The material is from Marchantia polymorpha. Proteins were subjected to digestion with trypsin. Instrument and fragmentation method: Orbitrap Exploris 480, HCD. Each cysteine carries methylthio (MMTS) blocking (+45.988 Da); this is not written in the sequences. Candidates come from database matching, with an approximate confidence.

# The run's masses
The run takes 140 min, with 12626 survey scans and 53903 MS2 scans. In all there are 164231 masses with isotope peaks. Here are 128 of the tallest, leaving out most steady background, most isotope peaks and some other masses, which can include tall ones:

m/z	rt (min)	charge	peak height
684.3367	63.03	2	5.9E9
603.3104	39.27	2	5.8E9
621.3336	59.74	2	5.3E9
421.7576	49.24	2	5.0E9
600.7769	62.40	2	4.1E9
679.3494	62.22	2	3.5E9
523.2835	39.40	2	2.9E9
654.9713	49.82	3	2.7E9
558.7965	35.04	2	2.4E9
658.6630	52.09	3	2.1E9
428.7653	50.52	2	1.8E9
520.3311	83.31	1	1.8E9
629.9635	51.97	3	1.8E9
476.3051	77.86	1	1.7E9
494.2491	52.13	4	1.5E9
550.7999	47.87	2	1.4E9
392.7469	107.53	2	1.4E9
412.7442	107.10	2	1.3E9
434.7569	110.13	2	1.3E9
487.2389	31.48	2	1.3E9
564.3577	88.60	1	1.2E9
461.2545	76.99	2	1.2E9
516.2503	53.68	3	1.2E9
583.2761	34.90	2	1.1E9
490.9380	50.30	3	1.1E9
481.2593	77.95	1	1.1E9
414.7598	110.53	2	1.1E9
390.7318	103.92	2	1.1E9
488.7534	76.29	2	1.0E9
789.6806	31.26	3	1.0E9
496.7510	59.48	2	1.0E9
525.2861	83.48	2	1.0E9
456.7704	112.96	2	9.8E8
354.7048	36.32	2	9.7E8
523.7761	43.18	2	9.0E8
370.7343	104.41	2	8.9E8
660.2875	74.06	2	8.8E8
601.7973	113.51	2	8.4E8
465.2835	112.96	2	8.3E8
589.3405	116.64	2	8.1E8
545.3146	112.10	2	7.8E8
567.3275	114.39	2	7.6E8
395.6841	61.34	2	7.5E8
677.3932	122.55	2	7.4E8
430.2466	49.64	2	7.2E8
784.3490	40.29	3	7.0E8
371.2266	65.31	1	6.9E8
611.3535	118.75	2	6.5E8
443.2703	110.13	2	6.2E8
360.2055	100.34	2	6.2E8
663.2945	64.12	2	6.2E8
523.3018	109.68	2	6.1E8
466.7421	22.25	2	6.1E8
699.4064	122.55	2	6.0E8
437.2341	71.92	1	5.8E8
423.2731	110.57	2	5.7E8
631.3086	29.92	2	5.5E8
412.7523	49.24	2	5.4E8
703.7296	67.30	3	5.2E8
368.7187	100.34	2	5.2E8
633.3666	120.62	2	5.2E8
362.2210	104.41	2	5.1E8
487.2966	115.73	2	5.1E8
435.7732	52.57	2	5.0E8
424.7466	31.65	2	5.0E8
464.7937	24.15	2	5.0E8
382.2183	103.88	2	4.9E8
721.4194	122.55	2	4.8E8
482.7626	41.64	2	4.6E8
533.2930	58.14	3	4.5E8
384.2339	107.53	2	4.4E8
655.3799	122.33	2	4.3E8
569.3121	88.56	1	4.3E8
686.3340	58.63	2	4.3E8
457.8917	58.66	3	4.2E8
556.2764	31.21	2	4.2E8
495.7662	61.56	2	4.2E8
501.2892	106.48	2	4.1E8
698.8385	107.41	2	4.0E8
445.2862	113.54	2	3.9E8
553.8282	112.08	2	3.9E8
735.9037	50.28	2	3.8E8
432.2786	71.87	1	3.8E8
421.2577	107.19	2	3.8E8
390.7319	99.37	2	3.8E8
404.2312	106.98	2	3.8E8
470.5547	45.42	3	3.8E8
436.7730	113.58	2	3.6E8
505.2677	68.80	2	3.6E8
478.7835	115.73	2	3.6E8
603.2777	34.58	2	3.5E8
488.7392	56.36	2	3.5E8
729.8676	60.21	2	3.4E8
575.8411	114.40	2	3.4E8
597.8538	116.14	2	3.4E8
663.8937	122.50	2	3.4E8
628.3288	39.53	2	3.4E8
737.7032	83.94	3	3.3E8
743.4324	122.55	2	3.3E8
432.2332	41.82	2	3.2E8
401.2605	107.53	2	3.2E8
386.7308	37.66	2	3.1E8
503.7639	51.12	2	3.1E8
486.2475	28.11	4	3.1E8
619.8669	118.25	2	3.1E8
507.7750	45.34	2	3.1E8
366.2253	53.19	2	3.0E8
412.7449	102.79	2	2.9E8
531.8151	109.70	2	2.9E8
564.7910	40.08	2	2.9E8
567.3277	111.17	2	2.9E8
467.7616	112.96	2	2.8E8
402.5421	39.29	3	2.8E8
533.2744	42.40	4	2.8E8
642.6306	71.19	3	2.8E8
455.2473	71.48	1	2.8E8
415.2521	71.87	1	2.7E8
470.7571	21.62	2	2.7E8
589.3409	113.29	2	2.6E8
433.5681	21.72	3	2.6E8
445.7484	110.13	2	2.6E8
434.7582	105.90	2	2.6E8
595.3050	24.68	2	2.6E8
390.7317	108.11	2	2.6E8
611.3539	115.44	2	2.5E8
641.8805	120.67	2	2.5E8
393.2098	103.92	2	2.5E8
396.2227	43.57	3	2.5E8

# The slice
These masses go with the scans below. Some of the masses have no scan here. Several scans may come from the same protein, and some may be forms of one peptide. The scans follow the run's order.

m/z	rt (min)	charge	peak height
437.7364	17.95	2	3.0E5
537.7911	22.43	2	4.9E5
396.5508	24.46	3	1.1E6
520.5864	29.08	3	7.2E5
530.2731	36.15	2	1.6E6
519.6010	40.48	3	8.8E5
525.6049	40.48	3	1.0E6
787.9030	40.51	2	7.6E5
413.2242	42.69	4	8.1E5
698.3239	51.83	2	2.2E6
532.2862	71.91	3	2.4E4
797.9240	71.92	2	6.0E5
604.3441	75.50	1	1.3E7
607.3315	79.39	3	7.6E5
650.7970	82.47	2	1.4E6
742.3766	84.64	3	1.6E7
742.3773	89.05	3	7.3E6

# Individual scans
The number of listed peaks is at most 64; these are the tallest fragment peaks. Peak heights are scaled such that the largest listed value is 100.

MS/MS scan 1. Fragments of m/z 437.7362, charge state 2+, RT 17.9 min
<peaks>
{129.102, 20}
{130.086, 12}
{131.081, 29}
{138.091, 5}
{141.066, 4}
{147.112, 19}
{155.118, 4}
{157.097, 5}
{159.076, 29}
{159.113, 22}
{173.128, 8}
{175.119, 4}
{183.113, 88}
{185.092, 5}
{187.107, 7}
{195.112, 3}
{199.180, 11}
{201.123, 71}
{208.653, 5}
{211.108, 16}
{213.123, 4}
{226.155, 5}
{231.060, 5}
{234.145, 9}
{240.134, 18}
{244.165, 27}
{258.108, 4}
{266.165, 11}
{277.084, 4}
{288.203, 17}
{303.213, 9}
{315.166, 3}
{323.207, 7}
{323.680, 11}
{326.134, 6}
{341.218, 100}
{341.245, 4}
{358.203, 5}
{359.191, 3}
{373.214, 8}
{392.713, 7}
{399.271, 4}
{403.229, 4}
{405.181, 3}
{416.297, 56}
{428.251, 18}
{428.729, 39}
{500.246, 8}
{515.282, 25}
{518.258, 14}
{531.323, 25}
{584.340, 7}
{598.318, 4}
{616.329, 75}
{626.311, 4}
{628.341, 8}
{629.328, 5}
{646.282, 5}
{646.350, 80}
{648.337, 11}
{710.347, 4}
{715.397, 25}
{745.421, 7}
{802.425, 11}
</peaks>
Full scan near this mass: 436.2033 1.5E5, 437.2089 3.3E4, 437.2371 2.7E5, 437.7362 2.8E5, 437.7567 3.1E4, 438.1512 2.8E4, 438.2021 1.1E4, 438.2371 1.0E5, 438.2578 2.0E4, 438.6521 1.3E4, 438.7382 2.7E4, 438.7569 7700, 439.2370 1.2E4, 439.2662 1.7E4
Fragment assignments:
147.112: y1 +K
244.165: y2 +P
341.218: y3 +P
428.251: y4 +S
515.282: y5 +S
616.329: y6 +T
715.397: y7 +V
358.203: y7++
802.425: y8 +S
159.076: b2 +AS
359.191: b4 +VT
129.102: y1-H2O
130.086: y1-NH3
226.155: y2-H2O
323.207: y3-H2O
598.318: y6-H2O
392.713: y8-H2O++
141.066: b2-H2O
240.134: b3-H2O
131.081: a2
157.097: int SP-CO
159.113: int SV-CO
173.128: int VT-CO
183.113: int VT-H2O
185.092: int SP
187.107: int SV
195.112: int PP
201.123: int VT
ID: ASVTSSPPK at M+1
Match confidence: confident

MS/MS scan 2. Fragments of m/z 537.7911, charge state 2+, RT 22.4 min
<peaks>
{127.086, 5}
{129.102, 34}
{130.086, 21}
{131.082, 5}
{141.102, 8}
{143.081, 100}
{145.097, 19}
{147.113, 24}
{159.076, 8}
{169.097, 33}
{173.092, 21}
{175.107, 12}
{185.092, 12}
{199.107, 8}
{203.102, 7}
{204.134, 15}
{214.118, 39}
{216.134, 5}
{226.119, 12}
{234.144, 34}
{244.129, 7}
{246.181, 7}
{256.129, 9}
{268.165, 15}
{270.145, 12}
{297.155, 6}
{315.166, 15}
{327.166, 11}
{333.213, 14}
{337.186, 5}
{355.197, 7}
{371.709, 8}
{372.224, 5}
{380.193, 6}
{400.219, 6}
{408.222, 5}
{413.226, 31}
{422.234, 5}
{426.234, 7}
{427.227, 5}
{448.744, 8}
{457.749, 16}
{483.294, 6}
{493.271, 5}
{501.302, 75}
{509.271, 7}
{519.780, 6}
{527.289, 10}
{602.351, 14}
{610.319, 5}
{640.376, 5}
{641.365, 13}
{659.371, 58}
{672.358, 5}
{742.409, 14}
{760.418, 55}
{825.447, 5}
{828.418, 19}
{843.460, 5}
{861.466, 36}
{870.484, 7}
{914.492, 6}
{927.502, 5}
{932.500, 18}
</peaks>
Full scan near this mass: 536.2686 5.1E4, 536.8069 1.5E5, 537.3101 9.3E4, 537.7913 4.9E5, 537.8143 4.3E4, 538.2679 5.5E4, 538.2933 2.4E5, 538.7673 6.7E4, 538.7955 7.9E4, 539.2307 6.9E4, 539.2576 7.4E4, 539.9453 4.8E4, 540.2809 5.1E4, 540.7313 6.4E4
Fragment assignments:
147.113: y1 +K
234.144: y2 +S
333.213: y3 +V
501.302: y5 +PA
602.351: y6 +T
659.371: y7 +G
760.418: y8 +T
861.466: y9 +T
932.500: y10 +A
143.081: b2 +AA
214.118: b3 +A
315.166: b4 +T
129.102: y1-H2O
130.086: y1-NH3
216.134: y2-H2O
483.294: y5-H2O
641.365: y7-H2O
742.409: y8-H2O
371.709: y8-H2O++
843.460: y9-H2O
422.234: y9-H2O++
914.492: y10-H2O
457.749: y10-H2O++
493.271: y11-H2O++
297.155: b4-H2O
131.082: int TG-CO
141.102: int PA-CO
145.097: int AT-CO
159.076: int TG
169.097: int PA
173.092: int AT
175.107: int TT-CO
185.092: int TT-H2O
199.107: int TP
203.102: int TT
226.119: int AAT-H2O
244.129: int AAT
256.129: int GTP
268.165: int PAV
270.145: int TPA
327.166: int GTPA
355.197: int PAVS
ID: AAATTGTPAVSK
Match confidence: confident

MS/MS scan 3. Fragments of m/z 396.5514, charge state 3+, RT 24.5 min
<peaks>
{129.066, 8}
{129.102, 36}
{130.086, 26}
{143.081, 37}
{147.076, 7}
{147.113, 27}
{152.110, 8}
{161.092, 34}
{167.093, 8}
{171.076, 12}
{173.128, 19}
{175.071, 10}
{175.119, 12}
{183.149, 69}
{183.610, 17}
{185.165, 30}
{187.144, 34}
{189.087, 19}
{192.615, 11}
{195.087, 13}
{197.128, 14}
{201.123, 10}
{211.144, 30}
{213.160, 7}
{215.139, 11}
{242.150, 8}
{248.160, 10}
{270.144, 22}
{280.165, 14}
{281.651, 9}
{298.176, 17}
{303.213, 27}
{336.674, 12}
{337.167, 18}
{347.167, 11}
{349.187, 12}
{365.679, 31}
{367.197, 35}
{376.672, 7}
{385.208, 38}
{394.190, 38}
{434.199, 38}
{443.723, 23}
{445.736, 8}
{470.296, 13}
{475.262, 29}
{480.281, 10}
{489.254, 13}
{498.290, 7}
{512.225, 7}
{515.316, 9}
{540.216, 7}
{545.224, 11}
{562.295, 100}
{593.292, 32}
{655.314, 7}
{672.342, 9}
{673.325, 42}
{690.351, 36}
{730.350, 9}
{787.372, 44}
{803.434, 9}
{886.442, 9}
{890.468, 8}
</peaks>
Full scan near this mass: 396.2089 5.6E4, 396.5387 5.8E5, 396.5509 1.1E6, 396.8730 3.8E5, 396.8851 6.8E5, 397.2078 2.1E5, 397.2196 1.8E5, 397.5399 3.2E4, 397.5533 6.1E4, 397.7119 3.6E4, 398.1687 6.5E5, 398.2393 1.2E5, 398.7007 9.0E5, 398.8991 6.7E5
Fragment assignments:
147.113: y1 +K
303.213: y2 +R
152.110: y2++
475.262: y4 +GD
562.295: y5 +S
281.651: y5++
690.351: y6 +Q
803.434: y7 +L
890.468: y8 +S
445.736: y8++
489.254: y9++ +S
211.144: b2 +PL
298.176: b3 +S
385.208: b4 +S
498.290: b5 +L
129.102: y1-H2O
130.086: y1-NH3
672.342: y6-H2O
673.325: y6-NH3
336.674: y6-H2O++
337.167: y6-NH3++
280.165: b3-H2O
367.197: b4-H2O
480.281: b5-H2O
183.149: a2
470.296: a5
147.076: int SS-CO
173.128: int LS-CO
175.071: int SS
201.123: int LS
242.150: int LQ
ID: PLSSLQSGDRK
Match confidence: confident

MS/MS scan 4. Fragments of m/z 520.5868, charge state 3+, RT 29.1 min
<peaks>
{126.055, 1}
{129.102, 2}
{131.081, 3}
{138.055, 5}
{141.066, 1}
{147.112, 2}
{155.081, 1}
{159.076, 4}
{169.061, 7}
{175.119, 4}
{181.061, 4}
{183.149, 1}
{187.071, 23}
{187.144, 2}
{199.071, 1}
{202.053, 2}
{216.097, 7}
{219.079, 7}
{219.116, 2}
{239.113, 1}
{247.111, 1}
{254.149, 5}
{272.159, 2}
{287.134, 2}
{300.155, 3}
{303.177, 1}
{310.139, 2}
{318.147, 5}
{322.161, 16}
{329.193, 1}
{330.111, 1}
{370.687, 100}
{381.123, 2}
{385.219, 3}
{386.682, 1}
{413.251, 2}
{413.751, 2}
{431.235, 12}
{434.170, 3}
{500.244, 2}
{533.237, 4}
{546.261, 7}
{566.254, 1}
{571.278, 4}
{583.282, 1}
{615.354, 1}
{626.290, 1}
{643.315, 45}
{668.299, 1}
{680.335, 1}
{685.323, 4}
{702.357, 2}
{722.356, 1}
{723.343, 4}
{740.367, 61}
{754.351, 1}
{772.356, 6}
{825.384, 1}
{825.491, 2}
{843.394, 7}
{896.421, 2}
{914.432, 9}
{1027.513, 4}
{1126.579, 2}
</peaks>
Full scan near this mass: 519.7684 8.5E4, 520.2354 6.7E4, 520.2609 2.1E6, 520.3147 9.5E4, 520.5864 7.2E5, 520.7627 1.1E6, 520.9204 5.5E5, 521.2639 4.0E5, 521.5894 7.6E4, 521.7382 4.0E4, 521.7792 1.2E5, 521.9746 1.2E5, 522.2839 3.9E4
Fragment assignments:
147.112: y1 +K
385.219: y3 +HT
500.244: y4 +D
571.278: y5 +A
685.323: y6 +N
772.356: y7 +S
386.682: y7++
843.394: y8 +A
914.432: y9 +A
1027.513: y10 +L
1126.579: y11 +V
216.097: b2 +SQ
287.134: b3 +A
434.170: b4 +M(ox)
533.237: b5 +V
129.102: y1-H2O
668.299: y6-NH3
754.351: y7-H2O
825.384: y8-H2O
896.421: y9-H2O
199.071: b2-NH3
ID: SQAM(ox)VLAASNADHTK
Match confidence: confident
Another precursor seems to contribute: EGIPPDQQR (2+, m/z 520.26): y1 175.119, b2 187.071, b3 300.155, y2 303.177, y3 431.235, y4 546.261, y5 643.315, y6 740.367

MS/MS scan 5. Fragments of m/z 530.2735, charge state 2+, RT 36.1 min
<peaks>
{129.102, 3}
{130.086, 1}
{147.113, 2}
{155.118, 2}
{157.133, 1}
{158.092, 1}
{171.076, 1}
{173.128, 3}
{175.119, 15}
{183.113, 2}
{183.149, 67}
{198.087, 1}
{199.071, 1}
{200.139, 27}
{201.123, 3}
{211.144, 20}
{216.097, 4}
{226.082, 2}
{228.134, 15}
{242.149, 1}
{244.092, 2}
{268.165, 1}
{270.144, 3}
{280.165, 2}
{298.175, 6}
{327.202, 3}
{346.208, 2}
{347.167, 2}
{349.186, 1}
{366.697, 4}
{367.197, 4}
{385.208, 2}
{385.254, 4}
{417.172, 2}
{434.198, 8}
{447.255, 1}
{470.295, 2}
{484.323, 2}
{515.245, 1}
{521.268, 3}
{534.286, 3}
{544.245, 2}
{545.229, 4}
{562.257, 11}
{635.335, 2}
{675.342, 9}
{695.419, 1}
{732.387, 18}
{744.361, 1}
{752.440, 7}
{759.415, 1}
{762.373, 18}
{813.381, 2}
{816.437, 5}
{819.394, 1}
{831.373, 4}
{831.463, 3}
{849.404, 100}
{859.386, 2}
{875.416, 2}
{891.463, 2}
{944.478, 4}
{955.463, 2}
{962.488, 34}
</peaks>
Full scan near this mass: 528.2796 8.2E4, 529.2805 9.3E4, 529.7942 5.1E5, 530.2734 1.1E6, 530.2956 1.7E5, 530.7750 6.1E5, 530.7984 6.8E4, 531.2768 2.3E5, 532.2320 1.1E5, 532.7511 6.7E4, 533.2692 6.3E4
Compared with scan 3, the neutral mass is about 128.10 Da lighter. The peaks in common include scan 3's b2, b3 and b4. Shifted by that mass: scan 3's y2 to 175.119 (y1 here), y4 to 347.167 (y3 here), y5 to 434.198 (y4 here), y6 to 562.257 (y5 here), y7 to 675.342 (y6 here).
Fragment assignments:
175.119: y1 +R
347.167: y3 +GD
434.198: y4 +S
562.257: y5 +Q
675.342: y6 +L
762.373: y7 +S
849.404: y8 +S
962.488: y9 +L
211.144: b2 +PL
298.175: b3 +S
385.208: b4 +S
158.092: y1-NH3
417.172: y4-NH3
544.245: y5-H2O
545.229: y5-NH3
744.361: y7-H2O
944.478: y9-H2O
280.165: b3-H2O
367.197: b4-H2O
183.149: a2
521.268: precursor-H2O++
173.128: int LS-CO
183.113: int LS-H2O
198.087: int QS-H2O
201.123: int LS
216.097: int QS
242.149: int LQ
ID: PLSSLQSGDR
Match confidence: confident
Another precursor seems to contribute: NEGGAM(ox)VPIR (2+, m/z 530.26): b2 244.092, y3 385.254, y4 484.323, y7 759.415, y8 816.437

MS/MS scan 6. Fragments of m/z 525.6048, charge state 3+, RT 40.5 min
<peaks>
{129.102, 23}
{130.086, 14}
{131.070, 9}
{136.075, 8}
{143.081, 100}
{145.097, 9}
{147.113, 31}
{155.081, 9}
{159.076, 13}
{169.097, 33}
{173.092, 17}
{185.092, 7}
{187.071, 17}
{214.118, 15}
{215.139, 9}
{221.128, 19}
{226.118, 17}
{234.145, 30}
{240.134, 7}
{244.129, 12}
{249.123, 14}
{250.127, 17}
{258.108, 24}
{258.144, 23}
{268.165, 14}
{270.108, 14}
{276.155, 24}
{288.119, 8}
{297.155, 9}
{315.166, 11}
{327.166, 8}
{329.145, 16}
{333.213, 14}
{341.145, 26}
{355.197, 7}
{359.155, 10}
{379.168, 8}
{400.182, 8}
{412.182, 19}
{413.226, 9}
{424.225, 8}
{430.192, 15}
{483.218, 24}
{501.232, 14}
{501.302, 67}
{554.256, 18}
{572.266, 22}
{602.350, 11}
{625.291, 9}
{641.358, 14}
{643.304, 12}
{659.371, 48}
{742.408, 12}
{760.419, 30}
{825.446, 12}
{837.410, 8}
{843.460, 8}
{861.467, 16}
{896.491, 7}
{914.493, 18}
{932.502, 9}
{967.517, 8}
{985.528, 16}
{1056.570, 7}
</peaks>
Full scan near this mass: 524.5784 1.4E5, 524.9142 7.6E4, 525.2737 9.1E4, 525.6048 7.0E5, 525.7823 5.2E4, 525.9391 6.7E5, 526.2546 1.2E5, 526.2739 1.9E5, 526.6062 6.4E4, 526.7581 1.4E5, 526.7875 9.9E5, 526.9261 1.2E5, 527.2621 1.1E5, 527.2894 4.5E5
Relative to scan 2, the neutral mass is about 500.22 Da heavier. Shared peaks include scan 2's y2, y3, y5, y6, y7, y8, y9 and y10.
Fragment assignments:
147.113: y1 +K
234.145: y2 +S
333.213: y3 +V
501.302: y5 +PA
602.350: y6 +T
659.371: y7 +G
760.419: y8 +T
861.467: y9 +T
932.502: y10 +A
143.081: b2 +AA
214.118: b3 +A
329.145: b4 +D
400.182: b5 +A
501.232: b6 +T
572.266: b7 +A
643.304: b8 +A
129.102: y1-H2O
130.086: y1-NH3
641.358: y7-H2O
742.408: y8-H2O
843.460: y9-H2O
914.493: y10-H2O
985.528: y11-H2O
1056.570: y12-H2O
483.218: b6-H2O
554.256: b7-H2O
625.291: b8-H2O
145.097: int AT-CO
155.081: int AT-H2O
159.076: int TG
169.097: int PA
173.092: int AT
187.071: int AD
226.118: int ATA-H2O
240.134: int AVS-H2O
244.129: int ATA
258.108: int AAD
258.144: int AVS
268.165: int PAV
270.108: int DAT-H2O
288.119: int DAT
315.166: int ATAA
327.166: int GTPA
355.197: int PAVS
359.155: int ADAT
ID: AAADATAAATTGTPAVSK
Match confidence: confident

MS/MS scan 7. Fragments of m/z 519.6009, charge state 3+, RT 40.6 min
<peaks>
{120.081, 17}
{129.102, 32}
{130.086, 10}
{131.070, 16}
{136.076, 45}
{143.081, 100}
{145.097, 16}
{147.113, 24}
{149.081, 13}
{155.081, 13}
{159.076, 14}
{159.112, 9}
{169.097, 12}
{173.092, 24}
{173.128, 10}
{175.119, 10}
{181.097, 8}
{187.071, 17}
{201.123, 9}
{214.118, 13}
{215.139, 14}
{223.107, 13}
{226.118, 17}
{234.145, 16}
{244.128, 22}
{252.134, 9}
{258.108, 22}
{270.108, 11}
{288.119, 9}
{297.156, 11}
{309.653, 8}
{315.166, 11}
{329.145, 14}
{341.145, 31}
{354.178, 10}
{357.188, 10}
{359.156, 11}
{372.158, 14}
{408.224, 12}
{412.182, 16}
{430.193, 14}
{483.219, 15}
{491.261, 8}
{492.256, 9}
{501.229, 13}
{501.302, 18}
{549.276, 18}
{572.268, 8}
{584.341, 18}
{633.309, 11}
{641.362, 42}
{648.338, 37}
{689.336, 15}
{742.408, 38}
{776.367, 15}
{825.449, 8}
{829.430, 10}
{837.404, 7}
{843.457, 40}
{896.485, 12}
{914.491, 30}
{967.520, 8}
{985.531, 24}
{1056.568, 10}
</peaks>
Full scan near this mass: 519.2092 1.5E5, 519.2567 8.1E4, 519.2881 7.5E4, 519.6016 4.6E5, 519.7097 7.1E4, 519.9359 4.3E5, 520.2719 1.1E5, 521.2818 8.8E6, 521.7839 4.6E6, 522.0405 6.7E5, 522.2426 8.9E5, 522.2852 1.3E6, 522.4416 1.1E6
Relative to scan 6, the neutral mass is about 18.01 Da lighter. Shared peaks include that scan's b2, b3, b4, b6, b7, y1, y2 and y5. Shifted by that mass: that scan's y6 to 584.341, y7 to 641.362, y8 to 742.408, y9 to 843.457, y10 to 914.491.
Fragment assignments:
147.113: y1 +K
234.145: y2 +S
501.302: y5 +PAV
584.341: y6 +T(-h2o)
641.362: y7 +G
742.408: y8 +T
843.457: y9 +T
914.491: y10 +A
985.531: y11 +A
1056.568: y12 +A
143.081: b2 +AA
214.118: b3 +A
329.145: b4 +D
501.229: b6 +AT
572.268: b7 +A
129.102: y1-H2O
130.086: y1-NH3
825.449: y9-H2O
896.485: y10-H2O
967.520: y11-H2O
483.219: b6-H2O
145.097: int AT-CO
155.081: int AT-H2O
159.076: int TG
169.097: int PA
173.092: int AT
181.097: int T(-h2o)P
187.071: int AD
226.118: int ATA-H2O
244.128: int ATA
252.134: int T(-h2o)PA
258.108: int AAD
270.108: int DAT-H2O
288.119: int DAT
315.166: int ATAA
359.156: int ADAT
ID: AAADATAAATTGT(-h2o)PAVSK
Match confidence: probable

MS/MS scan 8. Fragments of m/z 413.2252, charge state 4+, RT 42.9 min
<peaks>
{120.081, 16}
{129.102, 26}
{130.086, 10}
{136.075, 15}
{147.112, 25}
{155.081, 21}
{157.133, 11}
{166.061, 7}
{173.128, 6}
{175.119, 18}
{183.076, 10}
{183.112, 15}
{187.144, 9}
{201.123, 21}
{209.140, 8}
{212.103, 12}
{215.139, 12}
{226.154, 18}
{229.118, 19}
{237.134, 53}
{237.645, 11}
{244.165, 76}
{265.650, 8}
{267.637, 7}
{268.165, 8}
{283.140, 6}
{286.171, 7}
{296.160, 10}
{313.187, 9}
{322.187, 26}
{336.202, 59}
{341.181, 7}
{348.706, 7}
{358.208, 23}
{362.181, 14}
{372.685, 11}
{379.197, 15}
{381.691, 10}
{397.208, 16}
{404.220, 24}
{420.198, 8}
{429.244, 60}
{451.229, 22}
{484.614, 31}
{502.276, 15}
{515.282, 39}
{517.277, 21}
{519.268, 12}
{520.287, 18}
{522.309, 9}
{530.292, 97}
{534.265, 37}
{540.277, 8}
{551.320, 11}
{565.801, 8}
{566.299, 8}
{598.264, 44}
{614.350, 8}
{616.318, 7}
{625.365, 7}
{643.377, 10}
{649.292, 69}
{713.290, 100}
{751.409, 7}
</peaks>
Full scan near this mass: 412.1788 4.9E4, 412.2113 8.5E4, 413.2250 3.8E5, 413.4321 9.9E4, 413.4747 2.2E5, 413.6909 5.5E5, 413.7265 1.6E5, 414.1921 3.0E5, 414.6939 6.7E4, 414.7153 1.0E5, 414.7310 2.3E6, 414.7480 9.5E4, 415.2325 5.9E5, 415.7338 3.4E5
Fragment assignments:
147.112: y1 +K
244.165: y2 +P
515.282: y5 +PSS
614.350: y6 +V
751.409: y7 +H
517.277: y10++ +PNA
565.801: y11++ +P
237.134: b2 +VH
336.202: b3 +V
520.287: b5 +PS
129.102: y1-H2O
130.086: y1-NH3
226.154: y2-H2O
313.187: y3-H2O
502.276: b5-H2O
209.140: a2
283.140: int PNA
379.197: int PSPP
420.198: int PNAH
519.268: int PNAHV
616.318: int PPNAHV
566.299: y11++ M+1
ID: VHVPSPPNAHVPSSPK
Match confidence: confident

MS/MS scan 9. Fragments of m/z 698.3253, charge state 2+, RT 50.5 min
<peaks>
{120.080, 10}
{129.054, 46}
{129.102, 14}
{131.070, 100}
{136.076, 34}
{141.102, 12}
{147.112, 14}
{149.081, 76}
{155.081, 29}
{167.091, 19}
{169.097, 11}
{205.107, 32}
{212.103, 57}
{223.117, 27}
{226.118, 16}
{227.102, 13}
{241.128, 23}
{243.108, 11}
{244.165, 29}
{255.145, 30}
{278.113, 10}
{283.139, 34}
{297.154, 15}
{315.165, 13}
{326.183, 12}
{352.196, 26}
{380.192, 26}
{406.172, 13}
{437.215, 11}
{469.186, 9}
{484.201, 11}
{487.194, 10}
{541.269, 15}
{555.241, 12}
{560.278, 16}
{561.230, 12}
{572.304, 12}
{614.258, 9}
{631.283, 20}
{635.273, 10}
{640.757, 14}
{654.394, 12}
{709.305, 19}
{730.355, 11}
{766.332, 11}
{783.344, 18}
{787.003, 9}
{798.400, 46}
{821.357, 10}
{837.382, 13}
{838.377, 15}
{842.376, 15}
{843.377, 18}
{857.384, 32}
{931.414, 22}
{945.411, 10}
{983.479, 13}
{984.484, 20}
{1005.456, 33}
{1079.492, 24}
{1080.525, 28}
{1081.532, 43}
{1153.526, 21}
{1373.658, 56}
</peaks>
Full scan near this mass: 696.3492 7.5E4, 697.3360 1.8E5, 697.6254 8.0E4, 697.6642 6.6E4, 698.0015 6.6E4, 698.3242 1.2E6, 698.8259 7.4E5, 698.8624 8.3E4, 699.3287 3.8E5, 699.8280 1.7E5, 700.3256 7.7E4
Fragment assignments: -
ID: unidentified

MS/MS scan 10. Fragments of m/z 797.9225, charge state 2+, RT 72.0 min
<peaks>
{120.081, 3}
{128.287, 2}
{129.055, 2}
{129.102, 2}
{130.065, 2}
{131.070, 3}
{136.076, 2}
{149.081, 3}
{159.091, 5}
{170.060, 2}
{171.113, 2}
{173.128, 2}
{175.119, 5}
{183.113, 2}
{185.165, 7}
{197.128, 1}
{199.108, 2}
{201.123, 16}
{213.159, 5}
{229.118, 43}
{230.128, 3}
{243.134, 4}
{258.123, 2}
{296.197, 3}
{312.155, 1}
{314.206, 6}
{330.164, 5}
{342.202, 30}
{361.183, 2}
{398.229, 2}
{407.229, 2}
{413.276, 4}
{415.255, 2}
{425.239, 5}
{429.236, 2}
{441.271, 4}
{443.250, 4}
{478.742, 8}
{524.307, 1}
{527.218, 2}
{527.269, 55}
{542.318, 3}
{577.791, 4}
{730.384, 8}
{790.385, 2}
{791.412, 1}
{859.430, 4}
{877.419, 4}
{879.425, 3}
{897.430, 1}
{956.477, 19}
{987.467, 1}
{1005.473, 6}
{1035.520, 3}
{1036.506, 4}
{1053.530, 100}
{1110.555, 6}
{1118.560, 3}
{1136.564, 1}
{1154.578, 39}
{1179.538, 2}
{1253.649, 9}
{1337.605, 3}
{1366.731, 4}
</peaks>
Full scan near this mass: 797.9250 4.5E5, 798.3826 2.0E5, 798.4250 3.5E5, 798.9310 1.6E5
Fragment assignments:
175.119: y1 +R
361.183: y3 +GE
730.384: y7
859.430: y8 +E
956.477: y9 +P
478.742: y9++
1053.530: y10 +P
527.269: y10++
1154.578: y11 +T
577.791: y11++
1253.649: y12 +V
1366.731: y13 +L
229.118: b2 +VE
342.202: b3 +L
441.271: b4 +V
542.318: b5 +T
1035.520: y10-H2O
1036.506: y10-NH3
1136.564: y11-H2O
524.307: b5-H2O
201.123: a2
314.206: a3
413.276: a4
171.113: int IG
185.165: int LV-CO
199.108: int TP
213.159: int LV
243.134: int EL
443.250: int ELVT
ID: VELVTPPEGAQIGER
Match confidence: confident

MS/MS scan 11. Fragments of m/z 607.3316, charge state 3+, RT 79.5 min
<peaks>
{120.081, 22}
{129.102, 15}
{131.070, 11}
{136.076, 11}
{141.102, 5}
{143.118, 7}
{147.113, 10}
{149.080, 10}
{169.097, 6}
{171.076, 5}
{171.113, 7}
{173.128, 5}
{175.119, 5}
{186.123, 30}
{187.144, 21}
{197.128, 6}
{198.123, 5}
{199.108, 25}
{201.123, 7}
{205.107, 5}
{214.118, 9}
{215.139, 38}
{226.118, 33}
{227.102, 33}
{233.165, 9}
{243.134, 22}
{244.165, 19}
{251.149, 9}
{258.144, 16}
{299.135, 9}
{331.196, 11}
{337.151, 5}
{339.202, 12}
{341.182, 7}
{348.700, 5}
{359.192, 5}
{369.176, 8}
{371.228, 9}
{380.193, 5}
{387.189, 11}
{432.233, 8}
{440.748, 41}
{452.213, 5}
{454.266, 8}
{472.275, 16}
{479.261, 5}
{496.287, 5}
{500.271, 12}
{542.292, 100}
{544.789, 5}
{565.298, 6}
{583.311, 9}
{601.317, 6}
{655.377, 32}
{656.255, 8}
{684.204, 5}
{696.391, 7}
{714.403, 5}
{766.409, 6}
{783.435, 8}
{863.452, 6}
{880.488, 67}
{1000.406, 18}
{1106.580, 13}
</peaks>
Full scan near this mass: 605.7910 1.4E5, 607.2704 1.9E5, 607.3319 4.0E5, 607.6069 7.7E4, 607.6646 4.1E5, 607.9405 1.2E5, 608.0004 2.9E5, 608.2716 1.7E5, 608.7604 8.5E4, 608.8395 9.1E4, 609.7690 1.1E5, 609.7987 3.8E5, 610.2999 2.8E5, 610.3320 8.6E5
Fragment assignments:
147.113: y1 +K
244.165: y2 +P
331.196: y3 +S
542.292: y5 +PN
655.377: y6 +I
783.435: y7 +Q
880.488: y8 +P
440.748: y8++
1106.580: y10 +PE
243.134: b2 +LE
387.189: b4 +SG
500.271: b5 +I
714.403: b7 +LT
129.102: y1-H2O
214.118: y4-H2O++
766.409: y7-NH3
432.233: y8-NH3++
544.789: y10-H2O++
369.176: b4-H2O
696.391: b7-H2O
215.139: a2
359.192: a4
472.275: a5
143.118: int GI-CO
171.113: int GI
198.123: int PQ-CO
199.108: int TP
226.118: int PQ
227.102: int PE
258.144: int SGI
299.135: int PNS
339.202: int PQI
371.228: int SGIL
452.213: int PEPQ
565.298: int PEPQI
ID: LESGILTPEPQIPNSPK
Match confidence: confident

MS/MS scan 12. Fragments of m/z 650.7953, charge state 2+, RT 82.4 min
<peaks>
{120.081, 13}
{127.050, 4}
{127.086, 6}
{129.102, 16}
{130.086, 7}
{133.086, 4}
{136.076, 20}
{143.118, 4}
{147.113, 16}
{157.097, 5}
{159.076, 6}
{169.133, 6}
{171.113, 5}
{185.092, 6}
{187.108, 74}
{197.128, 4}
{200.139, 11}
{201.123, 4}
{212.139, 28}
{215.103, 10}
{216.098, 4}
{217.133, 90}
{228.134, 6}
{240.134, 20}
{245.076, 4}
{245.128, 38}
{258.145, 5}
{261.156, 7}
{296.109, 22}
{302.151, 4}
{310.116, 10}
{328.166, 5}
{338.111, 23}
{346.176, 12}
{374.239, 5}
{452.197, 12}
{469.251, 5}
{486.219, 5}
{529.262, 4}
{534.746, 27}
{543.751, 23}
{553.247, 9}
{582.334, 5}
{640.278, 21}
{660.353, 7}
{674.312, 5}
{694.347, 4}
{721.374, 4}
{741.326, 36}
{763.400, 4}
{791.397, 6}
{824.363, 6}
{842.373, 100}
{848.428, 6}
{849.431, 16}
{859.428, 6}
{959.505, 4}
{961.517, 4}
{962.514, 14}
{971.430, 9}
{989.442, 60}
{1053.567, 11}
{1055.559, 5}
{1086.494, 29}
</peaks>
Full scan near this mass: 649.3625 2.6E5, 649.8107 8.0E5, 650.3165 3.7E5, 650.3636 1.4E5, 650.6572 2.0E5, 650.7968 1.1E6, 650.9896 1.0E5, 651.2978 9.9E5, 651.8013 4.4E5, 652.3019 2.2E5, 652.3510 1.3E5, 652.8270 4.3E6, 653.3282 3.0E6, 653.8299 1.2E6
Fragment assignments:
147.113: y1 +K
296.109: y2 +C
452.197: y4 +GV
553.247: y5 +T
640.278: y6 +S
741.326: y7 +T
842.373: y8 +T
989.442: y9 +F
1086.494: y10 +P
543.751: y10++
215.103: b2 +DV
129.102: y1-H2O
130.086: y1-NH3
824.363: y8-H2O
971.430: y9-H2O
486.219: y9-H2O++
534.746: y10-H2O++
187.108: a2
157.097: int GV
159.076: int TG
169.133: int VP-CO
197.128: int VP
217.133: int PF-CO
240.134: int TGV-H2O
245.128: int PF
258.145: int TGV
328.166: int PFT-H2O
346.176: int PFT
120.081: imm F
ID: DVPFTTSTGVCK
Match confidence: confident

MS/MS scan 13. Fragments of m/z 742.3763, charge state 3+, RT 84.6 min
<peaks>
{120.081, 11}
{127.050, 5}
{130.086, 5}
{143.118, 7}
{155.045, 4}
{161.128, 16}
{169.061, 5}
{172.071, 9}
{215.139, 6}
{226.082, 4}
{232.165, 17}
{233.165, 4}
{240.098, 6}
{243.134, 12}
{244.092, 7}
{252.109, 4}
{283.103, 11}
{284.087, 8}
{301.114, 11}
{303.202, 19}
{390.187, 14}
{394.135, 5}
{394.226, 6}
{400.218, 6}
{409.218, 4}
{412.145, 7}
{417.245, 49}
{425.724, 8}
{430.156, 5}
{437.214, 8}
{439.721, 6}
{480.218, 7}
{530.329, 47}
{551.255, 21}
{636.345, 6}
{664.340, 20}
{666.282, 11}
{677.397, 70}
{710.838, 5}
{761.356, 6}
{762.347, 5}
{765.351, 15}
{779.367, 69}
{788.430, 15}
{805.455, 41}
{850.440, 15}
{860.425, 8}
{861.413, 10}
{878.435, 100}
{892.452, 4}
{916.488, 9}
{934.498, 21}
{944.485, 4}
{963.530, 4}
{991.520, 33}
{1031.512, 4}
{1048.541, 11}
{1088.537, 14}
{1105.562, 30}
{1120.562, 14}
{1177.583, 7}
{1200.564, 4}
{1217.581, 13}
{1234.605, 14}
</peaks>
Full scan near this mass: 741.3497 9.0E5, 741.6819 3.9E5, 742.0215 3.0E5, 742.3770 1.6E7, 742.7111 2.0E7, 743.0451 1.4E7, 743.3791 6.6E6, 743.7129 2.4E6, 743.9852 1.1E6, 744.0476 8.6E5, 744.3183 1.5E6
Fragment assignments:
1177.583: y10
991.520: y18++
244.092: b2 +QD
480.218: b4 +HV
666.282: b6 +DA
765.351: b7 +V
878.435: b8 +L
439.721: b8++
1048.541: b10 +GL
130.086: y1-NH3
226.082: b2-H2O
860.425: b8-H2O
861.413: b8-NH3
1031.512: b10-NH3
850.440: a8
ID: QDHVDAVLGLM(ox)DRLGHPAHK
Match confidence: likely

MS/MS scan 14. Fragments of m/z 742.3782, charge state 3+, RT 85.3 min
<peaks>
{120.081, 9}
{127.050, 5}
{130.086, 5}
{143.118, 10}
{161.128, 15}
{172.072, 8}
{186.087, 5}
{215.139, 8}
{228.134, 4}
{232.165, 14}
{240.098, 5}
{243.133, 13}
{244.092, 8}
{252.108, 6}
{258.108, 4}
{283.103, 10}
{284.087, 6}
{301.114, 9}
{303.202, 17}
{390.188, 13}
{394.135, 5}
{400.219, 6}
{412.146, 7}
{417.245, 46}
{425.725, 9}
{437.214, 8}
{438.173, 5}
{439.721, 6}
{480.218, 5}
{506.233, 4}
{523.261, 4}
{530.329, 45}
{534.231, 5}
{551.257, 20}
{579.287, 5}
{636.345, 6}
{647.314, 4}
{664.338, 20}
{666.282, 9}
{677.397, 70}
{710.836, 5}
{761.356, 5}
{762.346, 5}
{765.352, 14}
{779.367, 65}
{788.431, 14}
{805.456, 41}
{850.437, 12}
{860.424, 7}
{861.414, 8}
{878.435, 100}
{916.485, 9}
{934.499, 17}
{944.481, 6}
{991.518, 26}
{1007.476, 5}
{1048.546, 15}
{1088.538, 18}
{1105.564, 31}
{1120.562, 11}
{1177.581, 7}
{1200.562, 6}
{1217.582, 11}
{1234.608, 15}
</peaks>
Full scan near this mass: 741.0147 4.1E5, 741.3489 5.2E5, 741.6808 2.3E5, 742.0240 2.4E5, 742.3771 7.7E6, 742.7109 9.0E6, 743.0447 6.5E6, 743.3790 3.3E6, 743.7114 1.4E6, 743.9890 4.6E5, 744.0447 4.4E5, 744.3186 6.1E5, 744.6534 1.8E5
Fragment assignments:
1177.581: y10
991.518: y18++
244.092: b2 +QD
480.218: b4 +HV
666.282: b6 +DA
765.352: b7 +V
878.435: b8 +L
439.721: b8++
1048.546: b10 +GL
130.086: y1-NH3
860.424: b8-H2O
861.414: b8-NH3
850.437: a8
ID: QDHVDAVLGLM(ox)DRLGHPAHK
Match confidence: possible

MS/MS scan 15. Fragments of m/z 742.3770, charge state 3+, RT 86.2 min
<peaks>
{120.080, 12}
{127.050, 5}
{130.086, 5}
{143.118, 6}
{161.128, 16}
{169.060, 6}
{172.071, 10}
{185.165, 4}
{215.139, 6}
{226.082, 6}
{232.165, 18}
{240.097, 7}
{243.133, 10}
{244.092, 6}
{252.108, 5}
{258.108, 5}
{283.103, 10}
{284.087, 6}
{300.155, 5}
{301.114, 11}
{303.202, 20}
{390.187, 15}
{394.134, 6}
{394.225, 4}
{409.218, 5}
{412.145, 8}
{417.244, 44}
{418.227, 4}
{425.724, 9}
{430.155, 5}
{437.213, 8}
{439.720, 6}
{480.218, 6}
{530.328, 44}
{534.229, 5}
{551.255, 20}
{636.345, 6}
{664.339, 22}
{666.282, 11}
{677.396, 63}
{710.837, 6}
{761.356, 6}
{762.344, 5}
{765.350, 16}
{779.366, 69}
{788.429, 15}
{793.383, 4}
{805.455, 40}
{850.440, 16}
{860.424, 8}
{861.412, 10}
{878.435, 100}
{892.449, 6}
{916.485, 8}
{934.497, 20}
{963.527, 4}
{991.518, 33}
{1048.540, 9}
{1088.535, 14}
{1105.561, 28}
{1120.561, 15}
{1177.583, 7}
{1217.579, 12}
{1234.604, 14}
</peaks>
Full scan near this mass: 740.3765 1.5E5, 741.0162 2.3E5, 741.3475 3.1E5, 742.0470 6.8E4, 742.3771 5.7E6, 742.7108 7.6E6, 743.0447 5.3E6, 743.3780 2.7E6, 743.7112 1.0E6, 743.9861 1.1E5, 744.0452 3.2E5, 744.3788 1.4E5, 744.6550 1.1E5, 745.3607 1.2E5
Fragment assignments:
1177.583: y10
991.518: y18++
244.092: b2 +QD
480.218: b4 +HV
666.282: b6 +DA
765.350: b7 +V
878.435: b8 +L
439.720: b8++
1048.540: b10 +GL
130.086: y1-NH3
226.082: b2-H2O
860.424: b8-H2O
861.412: b8-NH3
850.440: a8
ID: QDHVDAVLGLM(ox)DRLGHPAHK
Match confidence: likely

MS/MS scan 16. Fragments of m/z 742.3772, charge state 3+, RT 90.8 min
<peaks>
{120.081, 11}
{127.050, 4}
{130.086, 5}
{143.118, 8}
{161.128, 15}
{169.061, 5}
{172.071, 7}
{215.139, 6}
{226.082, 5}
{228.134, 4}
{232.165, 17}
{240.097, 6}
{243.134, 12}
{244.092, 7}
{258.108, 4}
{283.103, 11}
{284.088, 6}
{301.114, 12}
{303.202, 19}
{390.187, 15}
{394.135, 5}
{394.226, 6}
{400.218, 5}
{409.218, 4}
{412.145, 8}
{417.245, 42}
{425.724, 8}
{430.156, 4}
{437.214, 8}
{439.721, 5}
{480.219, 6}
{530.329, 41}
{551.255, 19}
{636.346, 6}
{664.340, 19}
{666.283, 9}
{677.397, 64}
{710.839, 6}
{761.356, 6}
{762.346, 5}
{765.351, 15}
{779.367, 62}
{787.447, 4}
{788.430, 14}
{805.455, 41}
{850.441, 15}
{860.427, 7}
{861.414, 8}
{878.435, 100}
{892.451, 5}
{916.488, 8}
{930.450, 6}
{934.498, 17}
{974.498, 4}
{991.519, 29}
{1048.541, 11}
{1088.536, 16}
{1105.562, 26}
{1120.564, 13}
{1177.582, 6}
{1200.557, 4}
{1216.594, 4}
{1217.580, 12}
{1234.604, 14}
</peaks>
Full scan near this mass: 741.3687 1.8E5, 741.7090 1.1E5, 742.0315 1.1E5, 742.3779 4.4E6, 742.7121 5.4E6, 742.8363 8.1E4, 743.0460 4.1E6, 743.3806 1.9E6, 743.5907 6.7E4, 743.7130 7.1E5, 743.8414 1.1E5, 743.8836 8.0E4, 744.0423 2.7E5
Fragment assignments:
1177.582: y10
991.519: y18++
244.092: b2 +QD
480.219: b4 +HV
666.283: b6 +DA
765.351: b7 +V
878.435: b8 +L
439.721: b8++
1048.541: b10 +GL
130.086: y1-NH3
226.082: b2-H2O
860.427: b8-H2O
861.414: b8-NH3
850.441: a8
ID: QDHVDAVLGLM(ox)DRLGHPAHK
Match confidence: possible
Could also be: QDHVDAVLLGM(ox)DRLGHPAHK, unlikely
The order of two neighbouring residues is in doubt.

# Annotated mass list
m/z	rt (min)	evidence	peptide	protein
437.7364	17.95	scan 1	ASVTSSPPK at M+1	UspA domain-containing protein (A0A176VGL5)
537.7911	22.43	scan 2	AAATTGTPAVSK	methionine--tRNA ligase (A0AAF6BU74)
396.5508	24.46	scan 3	PLSSLQSGDRK	UspA domain-containing protein (A0A176VGL5)
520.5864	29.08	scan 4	SQAM(ox)VLAASNADHTK	methionine--tRNA ligase (A0AAF6BU74)
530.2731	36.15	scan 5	PLSSLQSGDR	UspA domain-containing protein (A0A176VGL5)
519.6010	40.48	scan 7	AAADATAAATTGT(-h2o)PAVSK	methionine--tRNA ligase (A0AAF6BU74)
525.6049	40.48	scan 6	AAADATAAATTGTPAVSK	methionine--tRNA ligase (A0AAF6BU74)
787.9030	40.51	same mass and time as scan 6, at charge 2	AAADATAAATTGTPAVSK	methionine--tRNA ligase (A0AAF6BU74)
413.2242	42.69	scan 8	VHVPSPPNAHVPSSPK	UspA domain-containing protein (A0A176VGL5)
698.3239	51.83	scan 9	unlabelled	-
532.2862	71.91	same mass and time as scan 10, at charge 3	VELVTPPEGAQIGER	methionine--tRNA ligase (A0AAF6BU74)
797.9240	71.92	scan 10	VELVTPPEGAQIGER	methionine--tRNA ligase (A0AAF6BU74)
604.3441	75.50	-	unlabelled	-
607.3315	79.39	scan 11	LESGILTPEPQIPNSPK	UspA domain-containing protein (A0A176VGL5)
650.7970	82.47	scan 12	DVPFTTSTGVCK	methionine--tRNA ligase (A0AAF6BU74)
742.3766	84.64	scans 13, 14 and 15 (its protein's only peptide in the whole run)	QDHVDAVLGLM(ox)DRLGHPAHK (uncertain)	Smr domain-containing protein (A0AAF6B072), if the peptide is right (rests on one peptide)
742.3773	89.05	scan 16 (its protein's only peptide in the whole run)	QDHVDAVLGLM(ox)DRLGHPAHK (uncertain)	Smr domain-containing protein (A0AAF6B072), if the peptide is right (rests on one peptide)

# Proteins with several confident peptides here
- Scans 1, 3, 5, 8 and 11: 5 peptides of UspA domain-containing protein (AXG93_2584s1430, A0A176VGL5). These scans cover residues 2-12, 196-228 and 245-253 of its 253 residues.
- Scans 2, 4, 6, 7, 10 and 12: 5 peptides of methionine--tRNA ligase (Mp_6g20530, A0AAF6BU74). These scans cover residues 617-634, 735-764 and 804-815 of its 825 residues.